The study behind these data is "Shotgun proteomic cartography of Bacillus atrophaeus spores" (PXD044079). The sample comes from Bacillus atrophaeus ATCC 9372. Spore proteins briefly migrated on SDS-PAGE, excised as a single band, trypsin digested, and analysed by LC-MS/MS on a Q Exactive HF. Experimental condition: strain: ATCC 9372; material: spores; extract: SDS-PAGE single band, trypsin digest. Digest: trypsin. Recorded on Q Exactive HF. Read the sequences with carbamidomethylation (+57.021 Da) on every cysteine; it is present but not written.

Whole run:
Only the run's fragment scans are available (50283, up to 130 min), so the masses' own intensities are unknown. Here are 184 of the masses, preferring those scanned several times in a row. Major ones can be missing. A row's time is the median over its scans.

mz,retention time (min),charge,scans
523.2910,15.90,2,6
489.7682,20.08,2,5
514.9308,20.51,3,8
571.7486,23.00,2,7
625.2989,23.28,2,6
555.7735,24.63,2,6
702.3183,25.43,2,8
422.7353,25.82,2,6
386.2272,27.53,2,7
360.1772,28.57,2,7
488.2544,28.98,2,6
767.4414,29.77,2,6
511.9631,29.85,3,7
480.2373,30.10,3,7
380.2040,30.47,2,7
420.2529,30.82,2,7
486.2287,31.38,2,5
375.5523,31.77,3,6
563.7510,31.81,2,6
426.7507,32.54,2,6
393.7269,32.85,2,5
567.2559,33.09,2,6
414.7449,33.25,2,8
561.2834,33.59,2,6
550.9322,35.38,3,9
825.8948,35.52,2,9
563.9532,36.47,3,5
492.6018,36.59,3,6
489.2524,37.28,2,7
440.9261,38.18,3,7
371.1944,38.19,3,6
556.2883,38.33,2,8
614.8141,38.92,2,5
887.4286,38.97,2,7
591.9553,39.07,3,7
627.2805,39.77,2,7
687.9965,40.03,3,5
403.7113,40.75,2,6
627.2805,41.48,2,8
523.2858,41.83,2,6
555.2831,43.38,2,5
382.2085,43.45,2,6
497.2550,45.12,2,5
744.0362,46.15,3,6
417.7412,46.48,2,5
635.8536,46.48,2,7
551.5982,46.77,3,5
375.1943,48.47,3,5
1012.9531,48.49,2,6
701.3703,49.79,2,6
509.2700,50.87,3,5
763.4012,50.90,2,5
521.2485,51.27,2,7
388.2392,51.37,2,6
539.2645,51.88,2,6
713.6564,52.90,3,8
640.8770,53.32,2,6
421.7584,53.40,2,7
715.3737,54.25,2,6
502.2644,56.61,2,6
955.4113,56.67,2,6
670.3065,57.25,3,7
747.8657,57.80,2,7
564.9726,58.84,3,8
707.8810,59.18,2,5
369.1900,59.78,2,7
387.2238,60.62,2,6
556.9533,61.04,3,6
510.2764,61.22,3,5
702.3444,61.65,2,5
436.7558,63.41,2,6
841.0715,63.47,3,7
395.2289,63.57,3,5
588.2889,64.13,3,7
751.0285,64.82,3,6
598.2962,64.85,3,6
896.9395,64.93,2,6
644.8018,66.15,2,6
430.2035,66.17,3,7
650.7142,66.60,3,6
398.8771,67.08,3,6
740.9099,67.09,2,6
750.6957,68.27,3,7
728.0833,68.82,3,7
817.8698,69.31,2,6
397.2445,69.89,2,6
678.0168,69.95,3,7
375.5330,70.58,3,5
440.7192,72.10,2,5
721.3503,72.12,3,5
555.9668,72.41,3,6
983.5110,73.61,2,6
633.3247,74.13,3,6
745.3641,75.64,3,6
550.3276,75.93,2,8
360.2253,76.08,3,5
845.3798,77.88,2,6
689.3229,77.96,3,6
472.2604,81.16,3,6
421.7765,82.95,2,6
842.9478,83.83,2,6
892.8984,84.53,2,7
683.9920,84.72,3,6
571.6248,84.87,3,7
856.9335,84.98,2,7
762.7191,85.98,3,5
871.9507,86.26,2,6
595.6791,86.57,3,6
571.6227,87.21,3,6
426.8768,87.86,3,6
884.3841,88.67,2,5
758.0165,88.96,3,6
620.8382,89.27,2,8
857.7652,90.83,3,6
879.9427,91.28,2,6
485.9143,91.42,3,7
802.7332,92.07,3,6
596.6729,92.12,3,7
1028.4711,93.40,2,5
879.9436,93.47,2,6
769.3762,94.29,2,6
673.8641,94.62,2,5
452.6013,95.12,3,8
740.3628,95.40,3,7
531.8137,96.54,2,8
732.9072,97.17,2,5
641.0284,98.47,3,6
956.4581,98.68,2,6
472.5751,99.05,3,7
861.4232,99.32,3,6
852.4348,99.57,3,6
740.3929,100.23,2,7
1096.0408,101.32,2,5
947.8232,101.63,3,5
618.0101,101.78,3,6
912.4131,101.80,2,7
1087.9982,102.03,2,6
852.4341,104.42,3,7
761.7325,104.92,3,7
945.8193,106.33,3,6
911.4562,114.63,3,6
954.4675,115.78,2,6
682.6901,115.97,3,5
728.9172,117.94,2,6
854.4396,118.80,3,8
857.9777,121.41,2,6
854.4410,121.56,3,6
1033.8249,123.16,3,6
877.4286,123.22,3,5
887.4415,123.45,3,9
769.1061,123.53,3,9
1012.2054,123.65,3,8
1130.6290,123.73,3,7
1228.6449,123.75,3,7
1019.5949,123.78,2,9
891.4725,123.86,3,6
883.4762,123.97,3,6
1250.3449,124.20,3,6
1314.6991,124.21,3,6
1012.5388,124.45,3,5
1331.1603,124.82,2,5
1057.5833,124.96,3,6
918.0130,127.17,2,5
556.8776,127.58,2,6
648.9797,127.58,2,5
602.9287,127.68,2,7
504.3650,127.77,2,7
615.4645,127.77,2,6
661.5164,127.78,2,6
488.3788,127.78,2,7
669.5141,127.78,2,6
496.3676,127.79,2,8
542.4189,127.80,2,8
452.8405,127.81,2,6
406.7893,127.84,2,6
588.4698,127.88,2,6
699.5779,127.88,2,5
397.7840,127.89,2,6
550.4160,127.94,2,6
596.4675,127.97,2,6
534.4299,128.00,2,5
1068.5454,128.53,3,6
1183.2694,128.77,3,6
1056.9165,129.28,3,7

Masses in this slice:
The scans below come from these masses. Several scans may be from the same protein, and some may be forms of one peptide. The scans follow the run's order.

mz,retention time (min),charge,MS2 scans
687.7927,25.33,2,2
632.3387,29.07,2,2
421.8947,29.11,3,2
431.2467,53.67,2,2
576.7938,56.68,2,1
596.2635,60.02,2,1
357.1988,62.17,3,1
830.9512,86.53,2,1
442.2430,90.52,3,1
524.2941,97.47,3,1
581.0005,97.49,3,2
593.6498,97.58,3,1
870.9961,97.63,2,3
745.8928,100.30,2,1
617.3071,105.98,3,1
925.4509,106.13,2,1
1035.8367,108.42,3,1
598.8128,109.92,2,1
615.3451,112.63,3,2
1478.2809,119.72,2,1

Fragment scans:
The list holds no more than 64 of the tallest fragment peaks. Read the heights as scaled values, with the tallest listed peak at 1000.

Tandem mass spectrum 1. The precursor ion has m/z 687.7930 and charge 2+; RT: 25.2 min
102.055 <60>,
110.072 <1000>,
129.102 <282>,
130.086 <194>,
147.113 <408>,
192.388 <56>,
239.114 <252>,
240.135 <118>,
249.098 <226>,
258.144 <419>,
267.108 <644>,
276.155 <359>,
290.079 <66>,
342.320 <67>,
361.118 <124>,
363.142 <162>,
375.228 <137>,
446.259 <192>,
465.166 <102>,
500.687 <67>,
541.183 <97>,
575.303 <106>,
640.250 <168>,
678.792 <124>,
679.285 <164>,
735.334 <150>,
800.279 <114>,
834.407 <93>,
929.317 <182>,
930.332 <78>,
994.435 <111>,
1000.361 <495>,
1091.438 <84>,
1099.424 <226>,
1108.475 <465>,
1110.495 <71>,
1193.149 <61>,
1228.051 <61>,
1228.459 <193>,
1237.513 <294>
Best match: HENCVCEAVEK, very high
From: Outer spore coat protein (Insoluble fraction) (BATR1942_03520, A0ABM5LUY9)
Annotated peaks:
y1 +K	147.113
y2 +E	276.155
y3 +V	375.228
y4 +A	446.259
y5 +E	575.303
y6 +C	735.334
y7 +V	834.407
y8 +C	994.435
y9 +N	1108.475
y10 +E	1237.513
b2 +HE	267.108
b4 +NC	541.183
b5 +V	640.250
b6 +C	800.279
b7 +E	929.317
b7++	465.166
b8 +A	1000.361
b8++	500.687
b9 +V	1099.424
b10 +E	1228.459
y1-H2O	129.102
y1-NH3	130.086
y2-H2O	258.144
y9-NH3	1091.438
b2-H2O	249.098
b3-H2O	363.142
a2	239.114
prec-H2O++	678.792
prec-NH3++	679.285
internal-CE	290.079
internal-CEA	361.118
immonium E	102.055
immonium H	110.072

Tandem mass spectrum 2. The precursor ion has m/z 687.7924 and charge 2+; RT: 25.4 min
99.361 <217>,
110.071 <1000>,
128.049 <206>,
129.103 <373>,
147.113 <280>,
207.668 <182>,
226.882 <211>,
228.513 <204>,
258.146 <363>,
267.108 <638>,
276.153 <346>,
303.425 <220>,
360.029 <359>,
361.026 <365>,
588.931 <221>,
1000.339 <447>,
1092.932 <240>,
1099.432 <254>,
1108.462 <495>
Same precursor as scan 1 and at about the same time. Shared peaks include that scan's b2, b9, y1, y2 and y9.
Best match: HENCVCEAVEK, high
From: Outer spore coat protein (Insoluble fraction) (BATR1942_03520, A0ABM5LUY9)
Annotated peaks:
y1 +K	147.113
y2 +E	276.153
y9	1108.462
b2 +HE	267.108
b9	1099.432
y1-H2O	129.103
y2-H2O	258.146
immonium H	110.071

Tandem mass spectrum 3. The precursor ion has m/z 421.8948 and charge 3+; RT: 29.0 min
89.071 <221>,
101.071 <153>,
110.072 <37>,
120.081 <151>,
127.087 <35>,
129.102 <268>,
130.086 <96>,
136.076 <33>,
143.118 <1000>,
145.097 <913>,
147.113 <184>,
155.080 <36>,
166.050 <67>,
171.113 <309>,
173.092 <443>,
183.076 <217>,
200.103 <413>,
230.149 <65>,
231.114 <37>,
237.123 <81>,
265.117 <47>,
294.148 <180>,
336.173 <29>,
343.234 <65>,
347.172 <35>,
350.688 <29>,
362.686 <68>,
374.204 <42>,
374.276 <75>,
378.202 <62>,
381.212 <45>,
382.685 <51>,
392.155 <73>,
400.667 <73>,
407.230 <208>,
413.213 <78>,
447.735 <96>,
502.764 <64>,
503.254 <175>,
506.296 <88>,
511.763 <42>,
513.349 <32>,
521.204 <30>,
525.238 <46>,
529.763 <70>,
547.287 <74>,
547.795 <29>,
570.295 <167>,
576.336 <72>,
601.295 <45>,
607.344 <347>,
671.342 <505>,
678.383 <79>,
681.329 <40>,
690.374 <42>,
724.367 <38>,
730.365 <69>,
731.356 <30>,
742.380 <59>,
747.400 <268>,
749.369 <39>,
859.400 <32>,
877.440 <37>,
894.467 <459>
Best match: AVAQFGNSDKVK, very high
From: Membrane serine protease Do (BATR1942_18270, A0ABN3ZEK9)
Annotated peaks:
y1 +K	147.113
y3 +KV	374.276
y5 +SD	576.336
y6 +N	690.374
y7 +G	747.400
y7++	374.204
y8 +F	894.467
y8++	447.735
y9++ +Q	511.763
y10++ +A	547.287
b2 +AV	171.113
y1-H2O	129.102
y1-NH3	130.086
y7-NH3	730.365
y8-NH3	877.440
y9-H2O++	502.764
y9-NH3++	503.254
a2	143.118
internal-AQF	347.172
immonium Q	101.071
immonium F	120.081
Looks chimeric with: TATYLM(ox)K, charge 2, m/z 422.22; its peaks: b2 173.092, y2 294.148, y3 407.230, y4 570.295, y5 671.342, y6 742.380

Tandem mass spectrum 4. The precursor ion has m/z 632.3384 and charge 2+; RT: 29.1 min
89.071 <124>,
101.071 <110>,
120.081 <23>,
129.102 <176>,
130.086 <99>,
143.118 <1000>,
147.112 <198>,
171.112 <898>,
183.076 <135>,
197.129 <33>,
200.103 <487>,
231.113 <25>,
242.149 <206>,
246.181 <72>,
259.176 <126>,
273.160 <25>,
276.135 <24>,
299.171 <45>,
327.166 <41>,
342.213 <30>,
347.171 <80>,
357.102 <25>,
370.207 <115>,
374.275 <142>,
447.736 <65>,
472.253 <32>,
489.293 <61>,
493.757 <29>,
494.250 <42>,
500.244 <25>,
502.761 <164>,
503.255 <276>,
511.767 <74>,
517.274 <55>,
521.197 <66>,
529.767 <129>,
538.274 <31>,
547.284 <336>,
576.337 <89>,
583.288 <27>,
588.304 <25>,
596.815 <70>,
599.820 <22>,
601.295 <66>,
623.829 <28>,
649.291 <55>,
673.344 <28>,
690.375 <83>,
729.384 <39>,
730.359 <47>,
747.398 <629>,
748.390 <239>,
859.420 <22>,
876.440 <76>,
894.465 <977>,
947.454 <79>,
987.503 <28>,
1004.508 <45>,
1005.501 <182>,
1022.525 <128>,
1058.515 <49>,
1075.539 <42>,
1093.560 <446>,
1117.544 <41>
Same neutral mass as scan 3, in a different charge state and at about the same time. The peaks in common include that scan's y3, y5, y6, y7, y8, y8++, y9++ and y10++.
Best match: AVAQFGNSDKVK, very high
From: Membrane serine protease Do (BATR1942_18270, A0ABN3ZEK9)
Annotated peaks:
y1 +K	147.112
y2 +V	246.181
y3 +K	374.275
y5 +SD	576.337
y6 +N	690.375
y7 +G	747.398
y8 +F	894.465
y8++	447.736
y9 +Q	1022.525
y9++	511.767
y10 +A	1093.560
y10++	547.284
y11++ +V	596.815
b2 +AV	171.112
b3 +A	242.149
b4 +Q	370.207
b5 +F	517.274
y1-H2O	129.102
y1-NH3	130.086
y6-NH3	673.344
y7-H2O	729.384
y9-H2O	1004.508
y9-NH3	1005.501
y9-H2O++	502.761
y9-NH3++	503.255
y10-H2O++	538.274
y11-NH3++	588.304
b5-NH3	500.244
a2	143.118
a4	342.213
prec-NH3++	623.829
internal-AQ	200.103
internal-QF	276.135
internal-VAQ	299.171
internal-AQF	347.171
immonium Q	101.071
immonium F	120.081

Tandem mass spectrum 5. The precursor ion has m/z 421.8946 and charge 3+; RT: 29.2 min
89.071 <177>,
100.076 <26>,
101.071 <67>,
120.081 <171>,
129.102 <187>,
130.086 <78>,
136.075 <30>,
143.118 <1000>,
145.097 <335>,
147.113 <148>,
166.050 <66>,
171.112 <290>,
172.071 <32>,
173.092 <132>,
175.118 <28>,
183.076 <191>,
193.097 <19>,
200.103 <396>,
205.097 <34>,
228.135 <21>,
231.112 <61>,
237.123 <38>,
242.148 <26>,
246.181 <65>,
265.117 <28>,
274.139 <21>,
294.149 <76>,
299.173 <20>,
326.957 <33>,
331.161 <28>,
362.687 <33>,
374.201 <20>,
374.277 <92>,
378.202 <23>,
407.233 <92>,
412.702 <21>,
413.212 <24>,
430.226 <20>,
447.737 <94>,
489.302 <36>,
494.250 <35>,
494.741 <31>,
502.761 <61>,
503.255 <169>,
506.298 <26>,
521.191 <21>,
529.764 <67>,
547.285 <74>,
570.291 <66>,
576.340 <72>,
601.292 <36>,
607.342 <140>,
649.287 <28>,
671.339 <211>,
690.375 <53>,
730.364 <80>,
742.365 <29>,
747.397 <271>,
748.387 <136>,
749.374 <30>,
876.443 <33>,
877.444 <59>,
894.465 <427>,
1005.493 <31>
Same neutral mass as scan 4, in a different charge state and at about the same time. Shared peaks include scan 4's y2, y3, y5, y6, y7, y8, y8++ and y10++.
Best match: AVAQFGNSDKVK, very high
From: Membrane serine protease Do (BATR1942_18270, A0ABN3ZEK9)
Annotated peaks:
y1 +K	147.113
y2 +V	246.181
y3 +K	374.277
y4 +D	489.302
y5 +S	576.340
y6 +N	690.375
y7 +G	747.397
y7++	374.201
y8 +F	894.465
y8++	447.737
y10++ +AQ	547.285
b2 +AV	171.112
b3 +A	242.148
y1-H2O	129.102
y1-NH3	130.086
y7-NH3	730.364
y8-NH3	877.444
y9-NH3	1005.493
y9-H2O++	502.761
y9-NH3++	503.255
a2	143.118
internal-GN	172.071
internal-AQ	200.103
internal-FG	205.097
internal-VAQ	299.173
internal-SDK	331.161
internal-SDKV	430.226
immonium Q	101.071
immonium F	120.081
Looks chimeric with: TATYLM(ox)K, charge 2, m/z 422.22; its peaks: b2 173.092, b3 274.139, y2 294.149, y3 407.233, y4 570.291, y5 671.339

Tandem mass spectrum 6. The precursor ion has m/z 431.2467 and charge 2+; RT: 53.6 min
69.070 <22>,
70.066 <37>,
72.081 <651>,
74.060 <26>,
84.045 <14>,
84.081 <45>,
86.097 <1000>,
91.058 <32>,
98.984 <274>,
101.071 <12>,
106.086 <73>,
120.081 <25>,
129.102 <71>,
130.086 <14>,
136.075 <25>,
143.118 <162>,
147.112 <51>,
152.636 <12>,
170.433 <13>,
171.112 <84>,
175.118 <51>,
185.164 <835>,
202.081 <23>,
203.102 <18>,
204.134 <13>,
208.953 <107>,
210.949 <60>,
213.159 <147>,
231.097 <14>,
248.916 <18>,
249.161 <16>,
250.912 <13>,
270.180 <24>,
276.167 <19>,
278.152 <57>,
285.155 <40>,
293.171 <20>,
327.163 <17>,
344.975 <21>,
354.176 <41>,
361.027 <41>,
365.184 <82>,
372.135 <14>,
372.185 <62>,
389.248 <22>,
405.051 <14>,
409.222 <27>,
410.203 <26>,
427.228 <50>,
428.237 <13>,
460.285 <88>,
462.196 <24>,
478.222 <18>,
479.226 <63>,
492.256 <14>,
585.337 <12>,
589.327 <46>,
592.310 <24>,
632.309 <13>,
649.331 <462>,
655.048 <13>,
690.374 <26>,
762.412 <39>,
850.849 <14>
Best match: VIGINSMK, very high
From: Membrane serine protease Do (BATR1942_18270, A0ABN3ZEK9)
Annotated peaks:
y1 +K	147.112
y2 +M	278.152
y3 +S	365.184
y4 +N	479.226
y5 +I	592.310
y6 +G	649.331
y7 +I	762.412
b2 +VI	213.159
b3 +G	270.180
y1-H2O	129.102
y1-NH3	130.086
y4-NH3	462.196
y6-NH3	632.309
a2	185.164
internal-IG-CO	143.118
internal-IG	171.112
internal-NS	202.081
internal-GIN	285.155
internal-GINS	372.185
immonium V	72.081
immonium K-NH3	84.081
immonium L/I	86.097

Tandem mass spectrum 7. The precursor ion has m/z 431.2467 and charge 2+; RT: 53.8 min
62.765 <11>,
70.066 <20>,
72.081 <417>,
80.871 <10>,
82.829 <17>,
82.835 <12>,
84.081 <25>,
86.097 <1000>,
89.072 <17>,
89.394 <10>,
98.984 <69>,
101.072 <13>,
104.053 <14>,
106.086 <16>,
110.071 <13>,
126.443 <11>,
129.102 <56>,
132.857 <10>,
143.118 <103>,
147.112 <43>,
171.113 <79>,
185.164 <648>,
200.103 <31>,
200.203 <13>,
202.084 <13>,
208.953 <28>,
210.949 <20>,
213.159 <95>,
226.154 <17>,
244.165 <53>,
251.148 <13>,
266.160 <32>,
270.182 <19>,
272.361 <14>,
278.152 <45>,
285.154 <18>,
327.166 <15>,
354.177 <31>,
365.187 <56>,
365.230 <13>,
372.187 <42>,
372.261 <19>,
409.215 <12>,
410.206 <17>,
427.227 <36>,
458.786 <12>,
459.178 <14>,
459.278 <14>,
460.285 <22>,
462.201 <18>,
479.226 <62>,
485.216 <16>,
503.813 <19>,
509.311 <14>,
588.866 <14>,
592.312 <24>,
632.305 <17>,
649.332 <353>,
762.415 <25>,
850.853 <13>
Same precursor as scan 6 and at about the same time. Recurring here: scan 6's b3, y1, y2, y3, y4, y5, y6 and y7.
Best match: VIGINSMK, very high
From: Membrane serine protease Do (BATR1942_18270, A0ABN3ZEK9)
Annotated peaks:
y1 +K	147.112
y2 +M	278.152
y3 +S	365.187
y4 +N	479.226
y5 +I	592.312
y6 +G	649.332
y7 +I	762.415
b2 +VI	213.159
b3 +G	270.182
y1-H2O	129.102
y4-NH3	462.201
y6-NH3	632.305
a2	185.164
internal-IG-CO	143.118
internal-IG	171.113
internal-NS	202.084
internal-GIN	285.154
internal-GINS	372.187
immonium V	72.081
immonium K-NH3	84.081
immonium L/I	86.097
immonium M	104.053

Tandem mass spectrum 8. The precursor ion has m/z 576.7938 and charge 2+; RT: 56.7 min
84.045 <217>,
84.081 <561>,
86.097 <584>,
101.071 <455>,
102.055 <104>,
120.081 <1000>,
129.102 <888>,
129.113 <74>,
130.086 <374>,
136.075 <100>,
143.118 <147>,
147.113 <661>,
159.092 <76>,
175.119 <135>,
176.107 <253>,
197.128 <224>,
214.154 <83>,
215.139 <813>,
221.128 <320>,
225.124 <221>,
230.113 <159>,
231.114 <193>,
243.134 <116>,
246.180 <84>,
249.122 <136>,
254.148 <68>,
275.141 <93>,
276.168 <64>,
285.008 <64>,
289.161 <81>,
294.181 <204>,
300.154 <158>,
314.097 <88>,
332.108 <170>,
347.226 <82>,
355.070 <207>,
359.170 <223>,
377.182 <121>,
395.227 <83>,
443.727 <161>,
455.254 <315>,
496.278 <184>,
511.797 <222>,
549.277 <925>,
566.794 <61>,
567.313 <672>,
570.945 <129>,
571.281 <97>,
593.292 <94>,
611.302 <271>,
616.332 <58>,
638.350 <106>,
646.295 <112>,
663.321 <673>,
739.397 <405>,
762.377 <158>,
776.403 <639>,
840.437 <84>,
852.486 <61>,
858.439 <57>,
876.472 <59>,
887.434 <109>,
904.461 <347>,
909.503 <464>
Best match: FTQLNPYNR, very high
From: Alkaline phosphatase family protein (BATR1942_04415, A0ABM5LVE3)
Annotated peaks:
y1 +R	175.119
y2 +N	289.161
y4 +PY	549.277
y4++	275.141
y5 +N	663.321
y6 +L	776.403
y7 +Q	904.461
b2 +FT	249.122
b3 +Q	377.182
y5-NH3	646.295
y7-NH3	887.434
b2-H2O	231.114
b3-H2O	359.170
a2	221.128
immonium Q-NH3	84.045
immonium L/I	86.097
immonium Q	101.071
immonium F	120.081
immonium R	129.113
immonium Y	136.075
Looks chimeric with: ELGLKDTTFK, charge 2, m/z 576.32; its peaks: y1 147.113, b2 243.134, y2 294.181, b3 300.154, y3 395.227, y4 496.278, y5 611.302, y6 739.397, y7 852.486, y8 909.503

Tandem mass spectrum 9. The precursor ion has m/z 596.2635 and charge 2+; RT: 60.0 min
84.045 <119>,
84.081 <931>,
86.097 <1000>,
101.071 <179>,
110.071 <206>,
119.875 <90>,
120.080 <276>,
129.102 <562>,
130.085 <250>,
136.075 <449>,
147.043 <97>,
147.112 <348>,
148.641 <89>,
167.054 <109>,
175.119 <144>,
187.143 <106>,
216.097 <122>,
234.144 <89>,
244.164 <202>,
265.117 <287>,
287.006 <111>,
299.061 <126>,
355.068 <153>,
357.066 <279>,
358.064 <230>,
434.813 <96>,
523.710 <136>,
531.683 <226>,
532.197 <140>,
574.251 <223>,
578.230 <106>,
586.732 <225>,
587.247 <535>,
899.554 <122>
Best match: unknown

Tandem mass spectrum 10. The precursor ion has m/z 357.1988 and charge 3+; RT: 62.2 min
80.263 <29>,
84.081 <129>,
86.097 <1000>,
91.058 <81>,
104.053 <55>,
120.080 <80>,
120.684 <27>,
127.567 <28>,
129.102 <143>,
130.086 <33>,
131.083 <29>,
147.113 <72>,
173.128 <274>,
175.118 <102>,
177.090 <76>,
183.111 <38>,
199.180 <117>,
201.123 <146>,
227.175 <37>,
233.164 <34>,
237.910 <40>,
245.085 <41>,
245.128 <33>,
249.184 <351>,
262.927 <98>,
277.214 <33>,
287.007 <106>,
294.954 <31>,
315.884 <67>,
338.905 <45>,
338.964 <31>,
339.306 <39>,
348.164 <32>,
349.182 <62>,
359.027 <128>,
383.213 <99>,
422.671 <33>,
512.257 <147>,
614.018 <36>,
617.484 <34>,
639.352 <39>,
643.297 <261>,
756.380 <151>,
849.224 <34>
Best match: LSLLMEAHR, very high
From: 2-C-methyl-D-erythritol 4-phosphate cytidylyltransferase (ispD, A0ABN3ZFB8)
Annotated peaks:
y1 +R	175.118
y3 +AH	383.213
y4 +E	512.257
y5 +M	643.297
y6 +L	756.380
b2 +LS	201.123
b2-H2O	183.111
a2	173.128
internal-LL-CO	199.180
internal-LL	227.175
immonium L/I	86.097
immonium M	104.053

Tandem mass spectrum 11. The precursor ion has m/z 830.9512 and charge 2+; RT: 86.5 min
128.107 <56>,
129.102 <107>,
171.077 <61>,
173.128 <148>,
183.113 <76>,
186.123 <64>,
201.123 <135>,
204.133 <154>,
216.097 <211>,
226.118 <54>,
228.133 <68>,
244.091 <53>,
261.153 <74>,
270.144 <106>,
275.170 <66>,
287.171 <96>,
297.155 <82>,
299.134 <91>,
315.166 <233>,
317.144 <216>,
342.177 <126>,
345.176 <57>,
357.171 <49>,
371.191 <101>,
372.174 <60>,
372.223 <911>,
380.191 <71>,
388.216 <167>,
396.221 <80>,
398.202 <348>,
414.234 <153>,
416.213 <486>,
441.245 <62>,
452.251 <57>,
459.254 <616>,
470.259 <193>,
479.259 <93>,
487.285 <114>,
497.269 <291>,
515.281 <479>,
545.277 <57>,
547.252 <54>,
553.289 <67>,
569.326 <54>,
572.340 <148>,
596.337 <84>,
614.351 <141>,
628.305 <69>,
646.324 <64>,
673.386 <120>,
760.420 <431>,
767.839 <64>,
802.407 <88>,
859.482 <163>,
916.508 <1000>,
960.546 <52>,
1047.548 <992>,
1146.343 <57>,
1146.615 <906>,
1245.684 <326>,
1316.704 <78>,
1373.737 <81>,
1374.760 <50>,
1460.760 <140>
Best match: VTSGAVVMGVSTLSPAGK, very high
From: Membrane serine protease Do (BATR1942_18270, A0ABN3ZEK9)
Annotated peaks:
y2 +GK	204.133
y3 +A	275.170
y4 +P	372.223
y5 +S	459.254
y6 +L	572.340
y7 +T	673.386
y8 +S	760.420
y9 +V	859.482
y10 +G	916.508
y11 +M	1047.548
y12 +V	1146.615
y13 +V	1245.684
y15 +GA	1373.737
b2 +VT	201.123
b4 +SG	345.176
b5 +A	416.213
b6 +V	515.281
b7 +V	614.351
b9 +MG	802.407
y1-H2O	129.102
y2-H2O	186.123
y5-H2O	441.245
b2-H2O	183.113
b3-H2O	270.144
b5-H2O	398.202
b6-H2O	497.269
b7-H2O	596.337
a2	173.128
a5	388.216
a6	487.285
internal-SGA	216.097
internal-PAG	226.118
internal-GAV	228.133
internal-SGAV	315.166
internal-TSGA	317.144

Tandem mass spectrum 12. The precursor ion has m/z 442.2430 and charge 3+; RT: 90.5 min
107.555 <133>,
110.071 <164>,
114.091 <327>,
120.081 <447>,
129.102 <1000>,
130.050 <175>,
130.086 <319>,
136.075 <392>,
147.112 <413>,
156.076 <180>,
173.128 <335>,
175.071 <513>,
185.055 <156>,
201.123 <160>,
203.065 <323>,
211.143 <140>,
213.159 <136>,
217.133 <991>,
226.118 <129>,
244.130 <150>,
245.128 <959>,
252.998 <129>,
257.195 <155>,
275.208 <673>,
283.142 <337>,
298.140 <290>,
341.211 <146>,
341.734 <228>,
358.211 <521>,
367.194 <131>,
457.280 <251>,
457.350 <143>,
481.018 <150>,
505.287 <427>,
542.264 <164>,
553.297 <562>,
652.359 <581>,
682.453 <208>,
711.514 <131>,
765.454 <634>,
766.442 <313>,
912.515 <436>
Best match: DSIPFLVYDKK, very high
From: Outer spore coat protein (Insoluble fraction) (BATR1942_03520, A0ABM5LUY9)
Annotated peaks:
y1 +K	147.112
y2 +K	275.208
y4 +YD	553.297
y5 +V	652.359
y6 +L	765.454
y7 +F	912.515
y8++ +P	505.287
b2 +DS	203.065
y1-H2O	129.102
y1-NH3	130.086
y2-H2O	257.195
b2-H2O	185.055
b3-H2O	298.140
b5-H2O	542.264
a2	175.071
internal-SI-CO	173.128
internal-SI	201.123
internal-IP	211.143
internal-LV	213.159
internal-PF-CO	217.133
internal-DK	244.130
internal-PF	245.128
internal-IPF	358.211
internal-PFLV	457.280
immonium F	120.081
immonium Y	136.075

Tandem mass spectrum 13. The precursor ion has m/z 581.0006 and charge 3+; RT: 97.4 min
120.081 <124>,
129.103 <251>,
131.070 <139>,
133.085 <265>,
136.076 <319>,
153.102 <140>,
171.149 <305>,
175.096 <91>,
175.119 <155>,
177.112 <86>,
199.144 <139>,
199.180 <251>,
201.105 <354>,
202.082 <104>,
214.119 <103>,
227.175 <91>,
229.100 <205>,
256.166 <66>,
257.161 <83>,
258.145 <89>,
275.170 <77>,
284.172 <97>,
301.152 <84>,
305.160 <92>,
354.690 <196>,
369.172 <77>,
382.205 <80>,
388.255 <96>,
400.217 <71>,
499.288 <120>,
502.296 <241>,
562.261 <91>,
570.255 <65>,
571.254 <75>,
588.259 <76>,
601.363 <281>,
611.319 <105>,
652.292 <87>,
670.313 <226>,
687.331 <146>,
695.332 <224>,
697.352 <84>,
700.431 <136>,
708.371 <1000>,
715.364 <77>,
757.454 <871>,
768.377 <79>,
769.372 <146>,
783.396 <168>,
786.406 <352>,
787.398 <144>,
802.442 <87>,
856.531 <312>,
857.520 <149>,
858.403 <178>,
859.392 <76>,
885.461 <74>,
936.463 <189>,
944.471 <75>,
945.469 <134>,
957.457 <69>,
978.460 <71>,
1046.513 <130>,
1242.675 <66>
Best match: VVSNVSEAVVGVVNIQK, very high
From: Membrane serine protease Do (BATR1942_18270, A0ABN3ZEK9)
Annotated peaks:
y2 +QK	275.170
y3 +I	388.255
y4 +N	502.296
y5 +V	601.363
y6 +V	700.431
y7 +G	757.454
y8 +V	856.531
b2 +VV	199.144
b4 +SN	400.217
b5 +V	499.288
b7 +SE	715.364
b8 +A	786.406
b9 +V	885.461
y1-H2O	129.103
y2-H2O	257.161
y2-NH3	258.145
b4-H2O	382.205
b7-H2O	697.352
b8-H2O	768.377
b8-NH3	769.372
a2	171.149
internal-VVG	256.166
internal-VSN	301.152

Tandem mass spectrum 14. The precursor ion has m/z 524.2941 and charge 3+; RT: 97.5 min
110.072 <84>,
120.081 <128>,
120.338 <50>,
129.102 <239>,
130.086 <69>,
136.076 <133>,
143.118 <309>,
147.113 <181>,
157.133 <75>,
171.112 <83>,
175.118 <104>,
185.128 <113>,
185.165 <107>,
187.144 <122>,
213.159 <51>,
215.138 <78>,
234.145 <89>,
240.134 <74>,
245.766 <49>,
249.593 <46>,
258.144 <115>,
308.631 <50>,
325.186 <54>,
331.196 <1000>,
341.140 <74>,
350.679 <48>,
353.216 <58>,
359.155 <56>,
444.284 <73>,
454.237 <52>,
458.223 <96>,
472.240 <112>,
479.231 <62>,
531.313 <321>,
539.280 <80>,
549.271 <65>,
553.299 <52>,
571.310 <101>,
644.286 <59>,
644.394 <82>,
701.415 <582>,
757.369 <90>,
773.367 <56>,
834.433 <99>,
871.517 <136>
Best match: IAESAVEGIGLSIPSK, very high
From: Membrane serine protease Do (BATR1942_18270, A0ABN3ZEK9)
Annotated peaks:
y1 +K	147.113
y2 +S	234.145
y3 +P	331.196
y4 +I	444.284
y5 +S	531.313
y6 +L	644.394
y7 +G	701.415
y9 +GI	871.517
b2 +IA	185.128
b5 +ESA	472.240
b6 +V	571.310
b8 +EG	757.369
y1-H2O	129.102
y1-NH3	130.086
b5-H2O	454.237
b6-H2O	553.299
a2	157.133
internal-AV-CO	143.118
internal-AV	171.112
internal-SAV-H2O	240.134
internal-SAV	258.144
internal-AESA	359.155

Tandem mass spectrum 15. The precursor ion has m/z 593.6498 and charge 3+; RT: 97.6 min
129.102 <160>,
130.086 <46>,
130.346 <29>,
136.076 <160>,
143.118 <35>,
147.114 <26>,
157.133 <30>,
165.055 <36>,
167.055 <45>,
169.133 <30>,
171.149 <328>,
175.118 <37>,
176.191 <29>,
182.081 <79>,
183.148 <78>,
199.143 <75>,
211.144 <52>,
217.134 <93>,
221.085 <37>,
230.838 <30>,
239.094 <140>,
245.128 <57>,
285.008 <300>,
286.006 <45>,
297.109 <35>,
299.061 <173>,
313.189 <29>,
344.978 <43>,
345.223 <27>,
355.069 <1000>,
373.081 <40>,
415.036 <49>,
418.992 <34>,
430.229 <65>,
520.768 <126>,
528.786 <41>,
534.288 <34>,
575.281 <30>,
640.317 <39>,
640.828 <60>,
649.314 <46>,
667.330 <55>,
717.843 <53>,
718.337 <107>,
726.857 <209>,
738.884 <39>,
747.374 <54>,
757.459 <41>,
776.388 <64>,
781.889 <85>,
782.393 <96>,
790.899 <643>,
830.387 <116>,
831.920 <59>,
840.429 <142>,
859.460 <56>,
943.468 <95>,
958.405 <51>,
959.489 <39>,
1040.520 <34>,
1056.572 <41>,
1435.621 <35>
Best match: VVSNVSEAVVGVVNIQK, carrying a calcium ion in place of two protons (+37.947 Da) at an undetermined site, low
From: Membrane serine protease Do (BATR1942_18270, A0ABN3ZEK9), if the peptide is right
Annotated peaks:
y1 +K	147.114
y7	757.459
y12++	640.828
y14++ +NV	747.374
y15++ +S	790.899
y16++ +V	840.429
b2 +VV	199.143
y1-H2O	129.102
y1-NH3	130.086
y14-NH3++	738.884
y15-H2O++	781.889
y15-NH3++	782.393
y16-NH3++	831.920
a2	171.149
internal-VVN	313.189

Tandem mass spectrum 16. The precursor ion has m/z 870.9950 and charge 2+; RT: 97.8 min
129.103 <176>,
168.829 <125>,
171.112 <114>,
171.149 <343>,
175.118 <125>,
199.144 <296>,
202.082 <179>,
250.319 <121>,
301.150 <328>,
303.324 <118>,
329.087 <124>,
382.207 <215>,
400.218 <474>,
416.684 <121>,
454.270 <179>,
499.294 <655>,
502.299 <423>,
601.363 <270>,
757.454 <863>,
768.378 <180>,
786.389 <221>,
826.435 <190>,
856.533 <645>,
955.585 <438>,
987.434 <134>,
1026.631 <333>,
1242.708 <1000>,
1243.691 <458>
Same neutral mass as scan 13, at another charge and at about the same time. The peaks in common include scan 13's b2, b4, b5, b8, y4, y5, y7 and y8.
Best match: VVSNVSEAVVGVVNIQK, very high
From: Membrane serine protease Do (BATR1942_18270, A0ABN3ZEK9)
Annotated peaks:
y4	502.299
y5 +V	601.363
y7 +GV	757.454
y8 +V	856.533
y9 +V	955.585
y10 +A	1026.631
y12 +SE	1242.708
b2 +VV	199.144
b4 +SN	400.218
b5 +V	499.294
b8 +SEA	786.389
y1-H2O	129.103
b4-H2O	382.207
b8-H2O	768.378
a2	171.149
internal-AV	171.112
internal-SN	202.082
internal-VSN	301.150

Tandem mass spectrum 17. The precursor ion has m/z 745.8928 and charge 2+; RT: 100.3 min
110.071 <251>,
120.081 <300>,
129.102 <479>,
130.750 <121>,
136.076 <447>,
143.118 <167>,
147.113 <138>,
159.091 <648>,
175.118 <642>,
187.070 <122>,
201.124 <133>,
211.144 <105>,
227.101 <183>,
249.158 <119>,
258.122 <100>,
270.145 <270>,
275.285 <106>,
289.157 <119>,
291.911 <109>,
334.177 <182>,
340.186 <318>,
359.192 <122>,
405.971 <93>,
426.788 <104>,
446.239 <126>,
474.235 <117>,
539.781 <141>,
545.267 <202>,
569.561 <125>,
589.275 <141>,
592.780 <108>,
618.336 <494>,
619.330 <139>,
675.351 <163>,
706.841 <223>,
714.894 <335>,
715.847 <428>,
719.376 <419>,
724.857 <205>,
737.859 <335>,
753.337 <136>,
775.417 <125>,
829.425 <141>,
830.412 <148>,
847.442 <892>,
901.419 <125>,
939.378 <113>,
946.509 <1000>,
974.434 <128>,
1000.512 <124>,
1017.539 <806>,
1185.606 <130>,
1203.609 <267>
Best match: SSLWAVQTPQAFR, very high
From: 2-C-methyl-D-erythritol 4-phosphate cytidylyltransferase (ispD, A0ABN3ZFB8)
Annotated peaks:
y1 +R	175.118
y5	618.336
y6 +T	719.376
y7 +Q	847.442
y8 +V	946.509
y9 +A	1017.539
y10 +W	1203.609
b4	474.235
b5 +A	545.267
y7-H2O	829.425
y7-NH3	830.412
y9-NH3	1000.512
y10-H2O	1185.606
b3-H2O	270.145
a4	446.239
internal-SL	201.124
internal-WA	258.122
immonium F	120.081
immonium W	159.091

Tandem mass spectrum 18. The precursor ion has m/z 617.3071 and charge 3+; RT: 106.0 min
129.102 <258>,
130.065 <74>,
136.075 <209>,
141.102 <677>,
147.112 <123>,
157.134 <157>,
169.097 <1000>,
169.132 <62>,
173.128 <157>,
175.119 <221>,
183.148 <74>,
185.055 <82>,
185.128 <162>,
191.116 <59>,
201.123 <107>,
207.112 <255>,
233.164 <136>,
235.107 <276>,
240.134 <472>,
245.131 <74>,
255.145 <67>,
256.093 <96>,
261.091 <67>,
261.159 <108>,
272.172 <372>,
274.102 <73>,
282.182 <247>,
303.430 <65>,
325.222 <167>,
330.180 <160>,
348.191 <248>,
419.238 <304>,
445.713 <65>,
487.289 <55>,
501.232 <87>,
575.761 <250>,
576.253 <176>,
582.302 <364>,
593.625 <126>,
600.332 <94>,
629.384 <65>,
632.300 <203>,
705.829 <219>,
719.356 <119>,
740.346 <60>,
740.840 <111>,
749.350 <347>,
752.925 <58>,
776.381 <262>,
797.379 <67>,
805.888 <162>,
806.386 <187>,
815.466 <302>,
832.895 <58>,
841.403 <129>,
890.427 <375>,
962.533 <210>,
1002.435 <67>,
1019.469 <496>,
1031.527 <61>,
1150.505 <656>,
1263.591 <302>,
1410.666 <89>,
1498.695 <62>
Best match: APALSFLMENGHYFPR, very high
From: Alkaline phosphatase family protein (BATR1942_04415, A0ABM5LVE3)
Annotated peaks:
y1 +R	175.119
y2 +P	272.172
y3 +F	419.238
y4 +Y	582.302
y5 +H	719.356
y6 +G	776.381
y7 +N	890.427
y7++	445.713
y8 +E	1019.469
y9 +M	1150.505
y9++	575.761
y10 +L	1263.591
y10++	632.300
y11 +F	1410.666
y11++	705.829
y12++ +S	749.350
y13++ +L	805.888
y14++ +A	841.403
y15+++ +P	593.625
b2 +AP	169.097
b3 +A	240.134
y2-NH3	255.145
y8-NH3	1002.435
y8-H2O++	501.232
y12-H2O++	740.346
y12-NH3++	740.840
y13-NH3++	797.379
y14-NH3++	832.895
a2	141.102
internal-AL-CO	157.134
internal-LS-CO	173.128
internal-AL	185.128
internal-LS	201.123
internal-SF-CO	207.112
internal-FL-CO	233.164
internal-SF	235.107
internal-LM	245.131
internal-ME	261.091
internal-FL	261.159
internal-PAL	282.182
internal-LSF-H2O	330.180
internal-LSF	348.191
immonium Y	136.075
y13++ 13C	806.386

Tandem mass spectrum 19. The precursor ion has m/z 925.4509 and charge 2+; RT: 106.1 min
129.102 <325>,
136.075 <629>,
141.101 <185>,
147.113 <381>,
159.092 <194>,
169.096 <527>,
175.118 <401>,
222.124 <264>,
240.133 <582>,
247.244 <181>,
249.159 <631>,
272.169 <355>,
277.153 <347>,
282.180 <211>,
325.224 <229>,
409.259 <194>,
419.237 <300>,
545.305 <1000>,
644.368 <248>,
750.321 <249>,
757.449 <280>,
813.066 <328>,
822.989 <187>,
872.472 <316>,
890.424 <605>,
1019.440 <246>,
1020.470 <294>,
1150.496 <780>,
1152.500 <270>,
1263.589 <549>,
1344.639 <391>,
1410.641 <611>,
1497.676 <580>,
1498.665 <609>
Same neutral mass as scan 18, at another charge and at about the same time. Shared peaks include scan 18's b3, y1, y2, y3, y7, y9, y10 and y11.
Best match: APALSFLMENGHYFPR, high
From: Alkaline phosphatase family protein (BATR1942_04415, A0ABM5LVE3)
Annotated peaks:
y1 +R	175.118
y2 +P	272.169
y3 +F	419.237
y7	890.424
y9 +ME	1150.496
y10 +L	1263.589
y11 +F	1410.641
y12 +S	1497.676
b2 +AP	169.096
b3 +A	240.133
b3-H2O	222.124
a2	141.101
internal-PAL	282.180
immonium Y	136.075

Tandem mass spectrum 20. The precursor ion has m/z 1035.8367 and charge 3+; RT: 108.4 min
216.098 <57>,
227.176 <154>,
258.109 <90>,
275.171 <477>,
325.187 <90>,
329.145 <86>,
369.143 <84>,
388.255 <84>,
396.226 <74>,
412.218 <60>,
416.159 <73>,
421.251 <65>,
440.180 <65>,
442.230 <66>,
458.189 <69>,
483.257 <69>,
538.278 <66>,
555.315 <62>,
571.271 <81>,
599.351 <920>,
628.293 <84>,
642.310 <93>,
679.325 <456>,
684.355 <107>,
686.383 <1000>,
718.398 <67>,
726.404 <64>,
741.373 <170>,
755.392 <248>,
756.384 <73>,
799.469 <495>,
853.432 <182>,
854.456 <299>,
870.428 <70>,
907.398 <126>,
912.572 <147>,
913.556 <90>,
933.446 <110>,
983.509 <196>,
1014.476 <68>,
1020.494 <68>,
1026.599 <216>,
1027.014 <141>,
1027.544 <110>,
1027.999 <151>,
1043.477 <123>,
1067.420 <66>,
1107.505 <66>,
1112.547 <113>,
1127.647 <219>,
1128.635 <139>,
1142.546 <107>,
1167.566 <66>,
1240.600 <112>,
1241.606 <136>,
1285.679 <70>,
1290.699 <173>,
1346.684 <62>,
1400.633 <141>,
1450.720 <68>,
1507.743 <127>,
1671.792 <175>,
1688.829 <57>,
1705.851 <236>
Best match: ILAEQEAVEEQCPTGCYTNLLSPNIAGK, very high
From: Outer spore coat protein (Insoluble fraction) (BATR1942_03520, A0ABM5LUY9)
Annotated peaks:
y3 +AGK	275.171
y4 +I	388.255
y6 +PN	599.351
y7 +S	686.383
y8 +L	799.469
y10 +NL	1026.599
y11 +T	1127.647
y12 +Y	1290.699
y13 +C	1450.720
y14 +G	1507.743
y16 +PT	1705.851
y16++	853.432
y17++ +C	933.446
b2 +IL	227.176
b5 +AEQ	555.315
b6 +E	684.355
b7 +A	755.392
b8 +V	854.456
b9 +E	983.509
b10 +E	1112.547
b11 +Q	1240.600
b12 +C	1400.633
y16-NH3	1688.829
b5-NH3	538.278
internal-TN	216.098
internal-EQ	258.109
internal-PNI	325.187
internal-AEQ	329.145
internal-PNIA	396.226
internal-LSPN	412.218
internal-CPTG	416.159
internal-LAEQ	442.230
internal-AEQE	458.189
b11 13C	1241.606

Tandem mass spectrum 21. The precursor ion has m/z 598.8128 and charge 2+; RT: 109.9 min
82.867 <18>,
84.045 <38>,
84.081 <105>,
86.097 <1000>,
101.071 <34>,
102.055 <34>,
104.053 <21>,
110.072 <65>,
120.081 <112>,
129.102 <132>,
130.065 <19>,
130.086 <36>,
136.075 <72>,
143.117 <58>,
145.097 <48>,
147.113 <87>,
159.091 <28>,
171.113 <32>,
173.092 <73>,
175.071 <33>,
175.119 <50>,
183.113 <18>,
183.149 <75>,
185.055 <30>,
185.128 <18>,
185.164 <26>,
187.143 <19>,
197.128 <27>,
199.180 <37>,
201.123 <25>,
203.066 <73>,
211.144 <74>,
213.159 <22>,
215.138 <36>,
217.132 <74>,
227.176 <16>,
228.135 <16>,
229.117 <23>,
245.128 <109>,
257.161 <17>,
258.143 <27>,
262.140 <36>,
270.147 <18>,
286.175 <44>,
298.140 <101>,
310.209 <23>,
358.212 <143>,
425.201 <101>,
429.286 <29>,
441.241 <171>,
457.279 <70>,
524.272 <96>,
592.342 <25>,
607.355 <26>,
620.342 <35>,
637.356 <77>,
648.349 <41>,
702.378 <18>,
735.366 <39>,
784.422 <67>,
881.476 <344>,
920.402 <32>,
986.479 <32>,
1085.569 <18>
Against scan 12, this peptide measures about 128.10 Da lighter. Recurring here: that scan's b2 and y1. Shifted by that mass, divided by the ion's charge: that scan's y4 to 425.201 (y3 here), y5 to 524.272 (y4 here), y6 to 637.356 (y5 here), y7 to 784.422 (y6 here), y8++ to 441.241 (y7++ here).
Best match: DSIPFLVYDK, very high
From: Outer spore coat protein (Insoluble fraction) (BATR1942_03520, A0ABM5LUY9)
Annotated peaks:
y1 +K	147.113
y2 +D	262.140
y3 +Y	425.201
y4 +V	524.272
y5 +L	637.356
y6 +F	784.422
y7 +P	881.476
y7++	441.241
b2 +DS	203.066
y1-H2O	129.102
y1-NH3	130.086
b2-H2O	185.055
b3-H2O	298.140
a2	175.071
internal-SI-H2O	183.113
internal-IP-CO	183.149
internal-LV-CO	185.164
internal-SI	201.123
internal-IP	211.144
internal-LV	213.159
internal-PF-CO	217.132
internal-PF	245.128
internal-IPF	358.212
internal-PFLV	457.279
internal-PFLVY	620.342
internal-PFLVYD	735.366
immonium K-NH3	84.081
immonium L/I	86.097
immonium F	120.081
immonium Y	136.075

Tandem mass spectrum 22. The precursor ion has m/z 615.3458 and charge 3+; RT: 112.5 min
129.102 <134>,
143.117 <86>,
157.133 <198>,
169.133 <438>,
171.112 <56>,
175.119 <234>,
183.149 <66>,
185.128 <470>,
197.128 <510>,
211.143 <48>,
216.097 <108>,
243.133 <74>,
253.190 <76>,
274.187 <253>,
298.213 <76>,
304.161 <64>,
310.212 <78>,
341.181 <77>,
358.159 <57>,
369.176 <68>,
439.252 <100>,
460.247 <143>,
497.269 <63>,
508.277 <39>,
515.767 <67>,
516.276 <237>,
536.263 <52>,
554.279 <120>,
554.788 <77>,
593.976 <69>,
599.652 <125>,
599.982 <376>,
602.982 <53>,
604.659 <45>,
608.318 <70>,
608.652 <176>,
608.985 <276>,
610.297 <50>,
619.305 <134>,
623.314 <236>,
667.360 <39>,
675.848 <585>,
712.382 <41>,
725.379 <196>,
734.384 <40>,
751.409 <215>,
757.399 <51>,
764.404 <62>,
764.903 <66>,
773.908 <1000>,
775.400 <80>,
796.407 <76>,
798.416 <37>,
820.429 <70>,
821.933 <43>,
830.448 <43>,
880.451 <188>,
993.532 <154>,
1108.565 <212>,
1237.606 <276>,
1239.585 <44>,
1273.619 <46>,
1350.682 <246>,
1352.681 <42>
Best match: LAIPVIEDLEKYGEVR, very high
From: Membrane serine protease Do (BATR1942_18270, A0ABN3ZEK9)
Annotated peaks:
y1 +R	175.119
y2 +V	274.187
y4 +GE	460.247
y5 +Y	623.314
y6 +K	751.409
y7 +E	880.451
y8 +L	993.532
y8++	497.269
y9 +D	1108.565
y9++	554.788
y10 +E	1237.606
y10++	619.305
y11 +I	1350.682
y11++	675.848
y12++ +V	725.379
y13++ +P	773.908
y13+++	516.276
y14++ +I	830.448
b2 +LA	185.128
b3 +I	298.213
y6-NH3	734.384
y10-H2O++	610.297
y13-H2O++	764.903
y14-NH3++	821.933
a2	157.133
internal-PV-CO	169.133
internal-IP-CO	183.149
internal-PV	197.128
internal-IP	211.143
internal-IE	243.133
internal-IPV	310.212
internal-IED	358.159
internal-PVIE	439.252
internal-PVIED	554.279

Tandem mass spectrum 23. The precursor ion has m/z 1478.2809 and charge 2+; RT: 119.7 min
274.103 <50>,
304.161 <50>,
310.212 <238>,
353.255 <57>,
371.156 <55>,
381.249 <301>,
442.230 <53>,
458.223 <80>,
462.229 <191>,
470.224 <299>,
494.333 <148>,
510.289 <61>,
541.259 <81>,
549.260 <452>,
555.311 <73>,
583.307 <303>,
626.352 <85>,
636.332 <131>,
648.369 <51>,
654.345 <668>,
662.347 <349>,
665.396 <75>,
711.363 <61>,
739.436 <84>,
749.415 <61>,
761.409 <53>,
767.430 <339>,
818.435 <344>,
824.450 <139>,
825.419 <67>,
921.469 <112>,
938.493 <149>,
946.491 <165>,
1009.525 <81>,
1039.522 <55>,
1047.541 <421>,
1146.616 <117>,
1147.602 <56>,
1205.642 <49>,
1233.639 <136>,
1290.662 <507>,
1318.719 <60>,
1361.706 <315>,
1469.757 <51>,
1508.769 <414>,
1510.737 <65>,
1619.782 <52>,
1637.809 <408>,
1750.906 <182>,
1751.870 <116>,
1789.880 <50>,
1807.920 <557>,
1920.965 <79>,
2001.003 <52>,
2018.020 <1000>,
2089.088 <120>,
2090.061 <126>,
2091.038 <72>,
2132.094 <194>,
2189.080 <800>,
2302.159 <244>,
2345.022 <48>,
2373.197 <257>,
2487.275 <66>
Best match: SGEPVIAIGNPLGLEFAGSVTQGVISGTER, very high
From: Membrane serine protease Do (BATR1942_18270, A0ABN3ZEK9)
Annotated peaks:
y2 +ER	304.161
y4 +GT	462.229
y5 +S	549.260
y6 +I	662.347
y7 +V	761.409
y8 +G	818.435
y9 +Q	946.491
y10 +T	1047.541
y11 +V	1146.616
y12 +S	1233.639
y13 +G	1290.662
y14 +A	1361.706
y15 +F	1508.769
y16 +E	1637.809
y17 +L	1750.906
y18 +G	1807.920
y20++ +PL	1009.525
y21 +N	2132.094
b3 +SGE	274.103
b4 +P	371.156
b5 +V	470.224
b6 +I	583.307
b7 +A	654.345
b8 +I	767.430
b9 +G	824.450
b10 +N	938.493
b13 +PLG	1205.642
b14 +L	1318.719
y16-H2O	1619.782
y20-NH3	2001.003
b7-H2O	636.332
b8-H2O	749.415
b10-NH3	921.469
a5	442.230
a6	555.311
a7	626.352
a8	739.436
prec-NH3++	1469.757
internal-PVI	310.212
internal-PVIA	381.249
internal-PVIAI	494.333
internal-PLGLE	510.289

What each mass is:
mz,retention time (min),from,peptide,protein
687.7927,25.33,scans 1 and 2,HENCVCEAVEK,Outer spore coat protein (Insoluble fraction) (A0ABM5LUY9)
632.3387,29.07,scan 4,AVAQFGNSDKVK,Membrane serine protease Do (A0ABN3ZEK9)
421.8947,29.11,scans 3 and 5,AVAQFGNSDKVK,Membrane serine protease Do (A0ABN3ZEK9)
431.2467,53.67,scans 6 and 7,VIGINSMK,Membrane serine protease Do (A0ABN3ZEK9)
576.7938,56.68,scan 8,FTQLNPYNR,Alkaline phosphatase family protein (A0ABM5LVE3)
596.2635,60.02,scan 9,no label,-
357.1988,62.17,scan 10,LSLLMEAHR,ispD
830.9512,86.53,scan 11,VTSGAVVMGVSTLSPAGK,Membrane serine protease Do (A0ABN3ZEK9)
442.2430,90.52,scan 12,DSIPFLVYDKK,Outer spore coat protein (Insoluble fraction) (A0ABM5LUY9)
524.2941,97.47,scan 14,IAESAVEGIGLSIPSK,Membrane serine protease Do (A0ABN3ZEK9)
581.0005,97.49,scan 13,VVSNVSEAVVGVVNIQK,Membrane serine protease Do (A0ABN3ZEK9)
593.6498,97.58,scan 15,VVSNVSEAVVGVVNIQK with a calcium ion in place of two protons (+37.947 Da) (unlocalised) (only a guess),"Membrane serine protease Do (A0ABN3ZEK9), if the peptide is right"
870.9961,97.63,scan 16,VVSNVSEAVVGVVNIQK,Membrane serine protease Do (A0ABN3ZEK9)
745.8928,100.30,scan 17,SSLWAVQTPQAFR,ispD
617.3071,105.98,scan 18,APALSFLMENGHYFPR,Alkaline phosphatase family protein (A0ABM5LVE3)
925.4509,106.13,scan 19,APALSFLMENGHYFPR,Alkaline phosphatase family protein (A0ABM5LVE3)
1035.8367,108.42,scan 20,ILAEQEAVEEQCPTGCYTNLLSPNIAGK,Outer spore coat protein (Insoluble fraction) (A0ABM5LUY9)
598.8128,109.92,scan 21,DSIPFLVYDK,Outer spore coat protein (Insoluble fraction) (A0ABM5LUY9)
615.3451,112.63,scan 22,LAIPVIEDLEKYGEVR,Membrane serine protease Do (A0ABN3ZEK9)
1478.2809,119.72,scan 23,SGEPVIAIGNPLGLEFAGSVTQGVISGTER,Membrane serine protease Do (A0ABN3ZEK9)

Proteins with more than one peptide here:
- Scans 1, 2, 12, 20 and 21: 4 peptides of Outer spore coat protein (Insoluble fraction) (BATR1942_03520, A0ABM5LUY9). These scans cover residues 10-59 of its 162 residues.
- Scans 3, 4, 5, 6, 7, 11, 13, 14, 16, 22 and 23: 7 peptides of Membrane serine protease Do (BATR1942_18270, A0ABN3ZEK9). These scans cover residues 79-95, 170-211, 252-291 and 320-337 of its 398 residues. Scan 15 may belong here too.
- Scans 8, 18 and 19: 2 peptides of Alkaline phosphatase family protein (BATR1942_04415, A0ABM5LVE3). These scans cover residues 66-81 and 215-223 of its 523 residues.
- Scans 10 and 17: 2 peptides of 2-C-methyl-D-erythritol 4-phosphate cytidylyltransferase (ispD, A0ABN3ZFB8). These scans cover residues 153-174 of its 232 residues.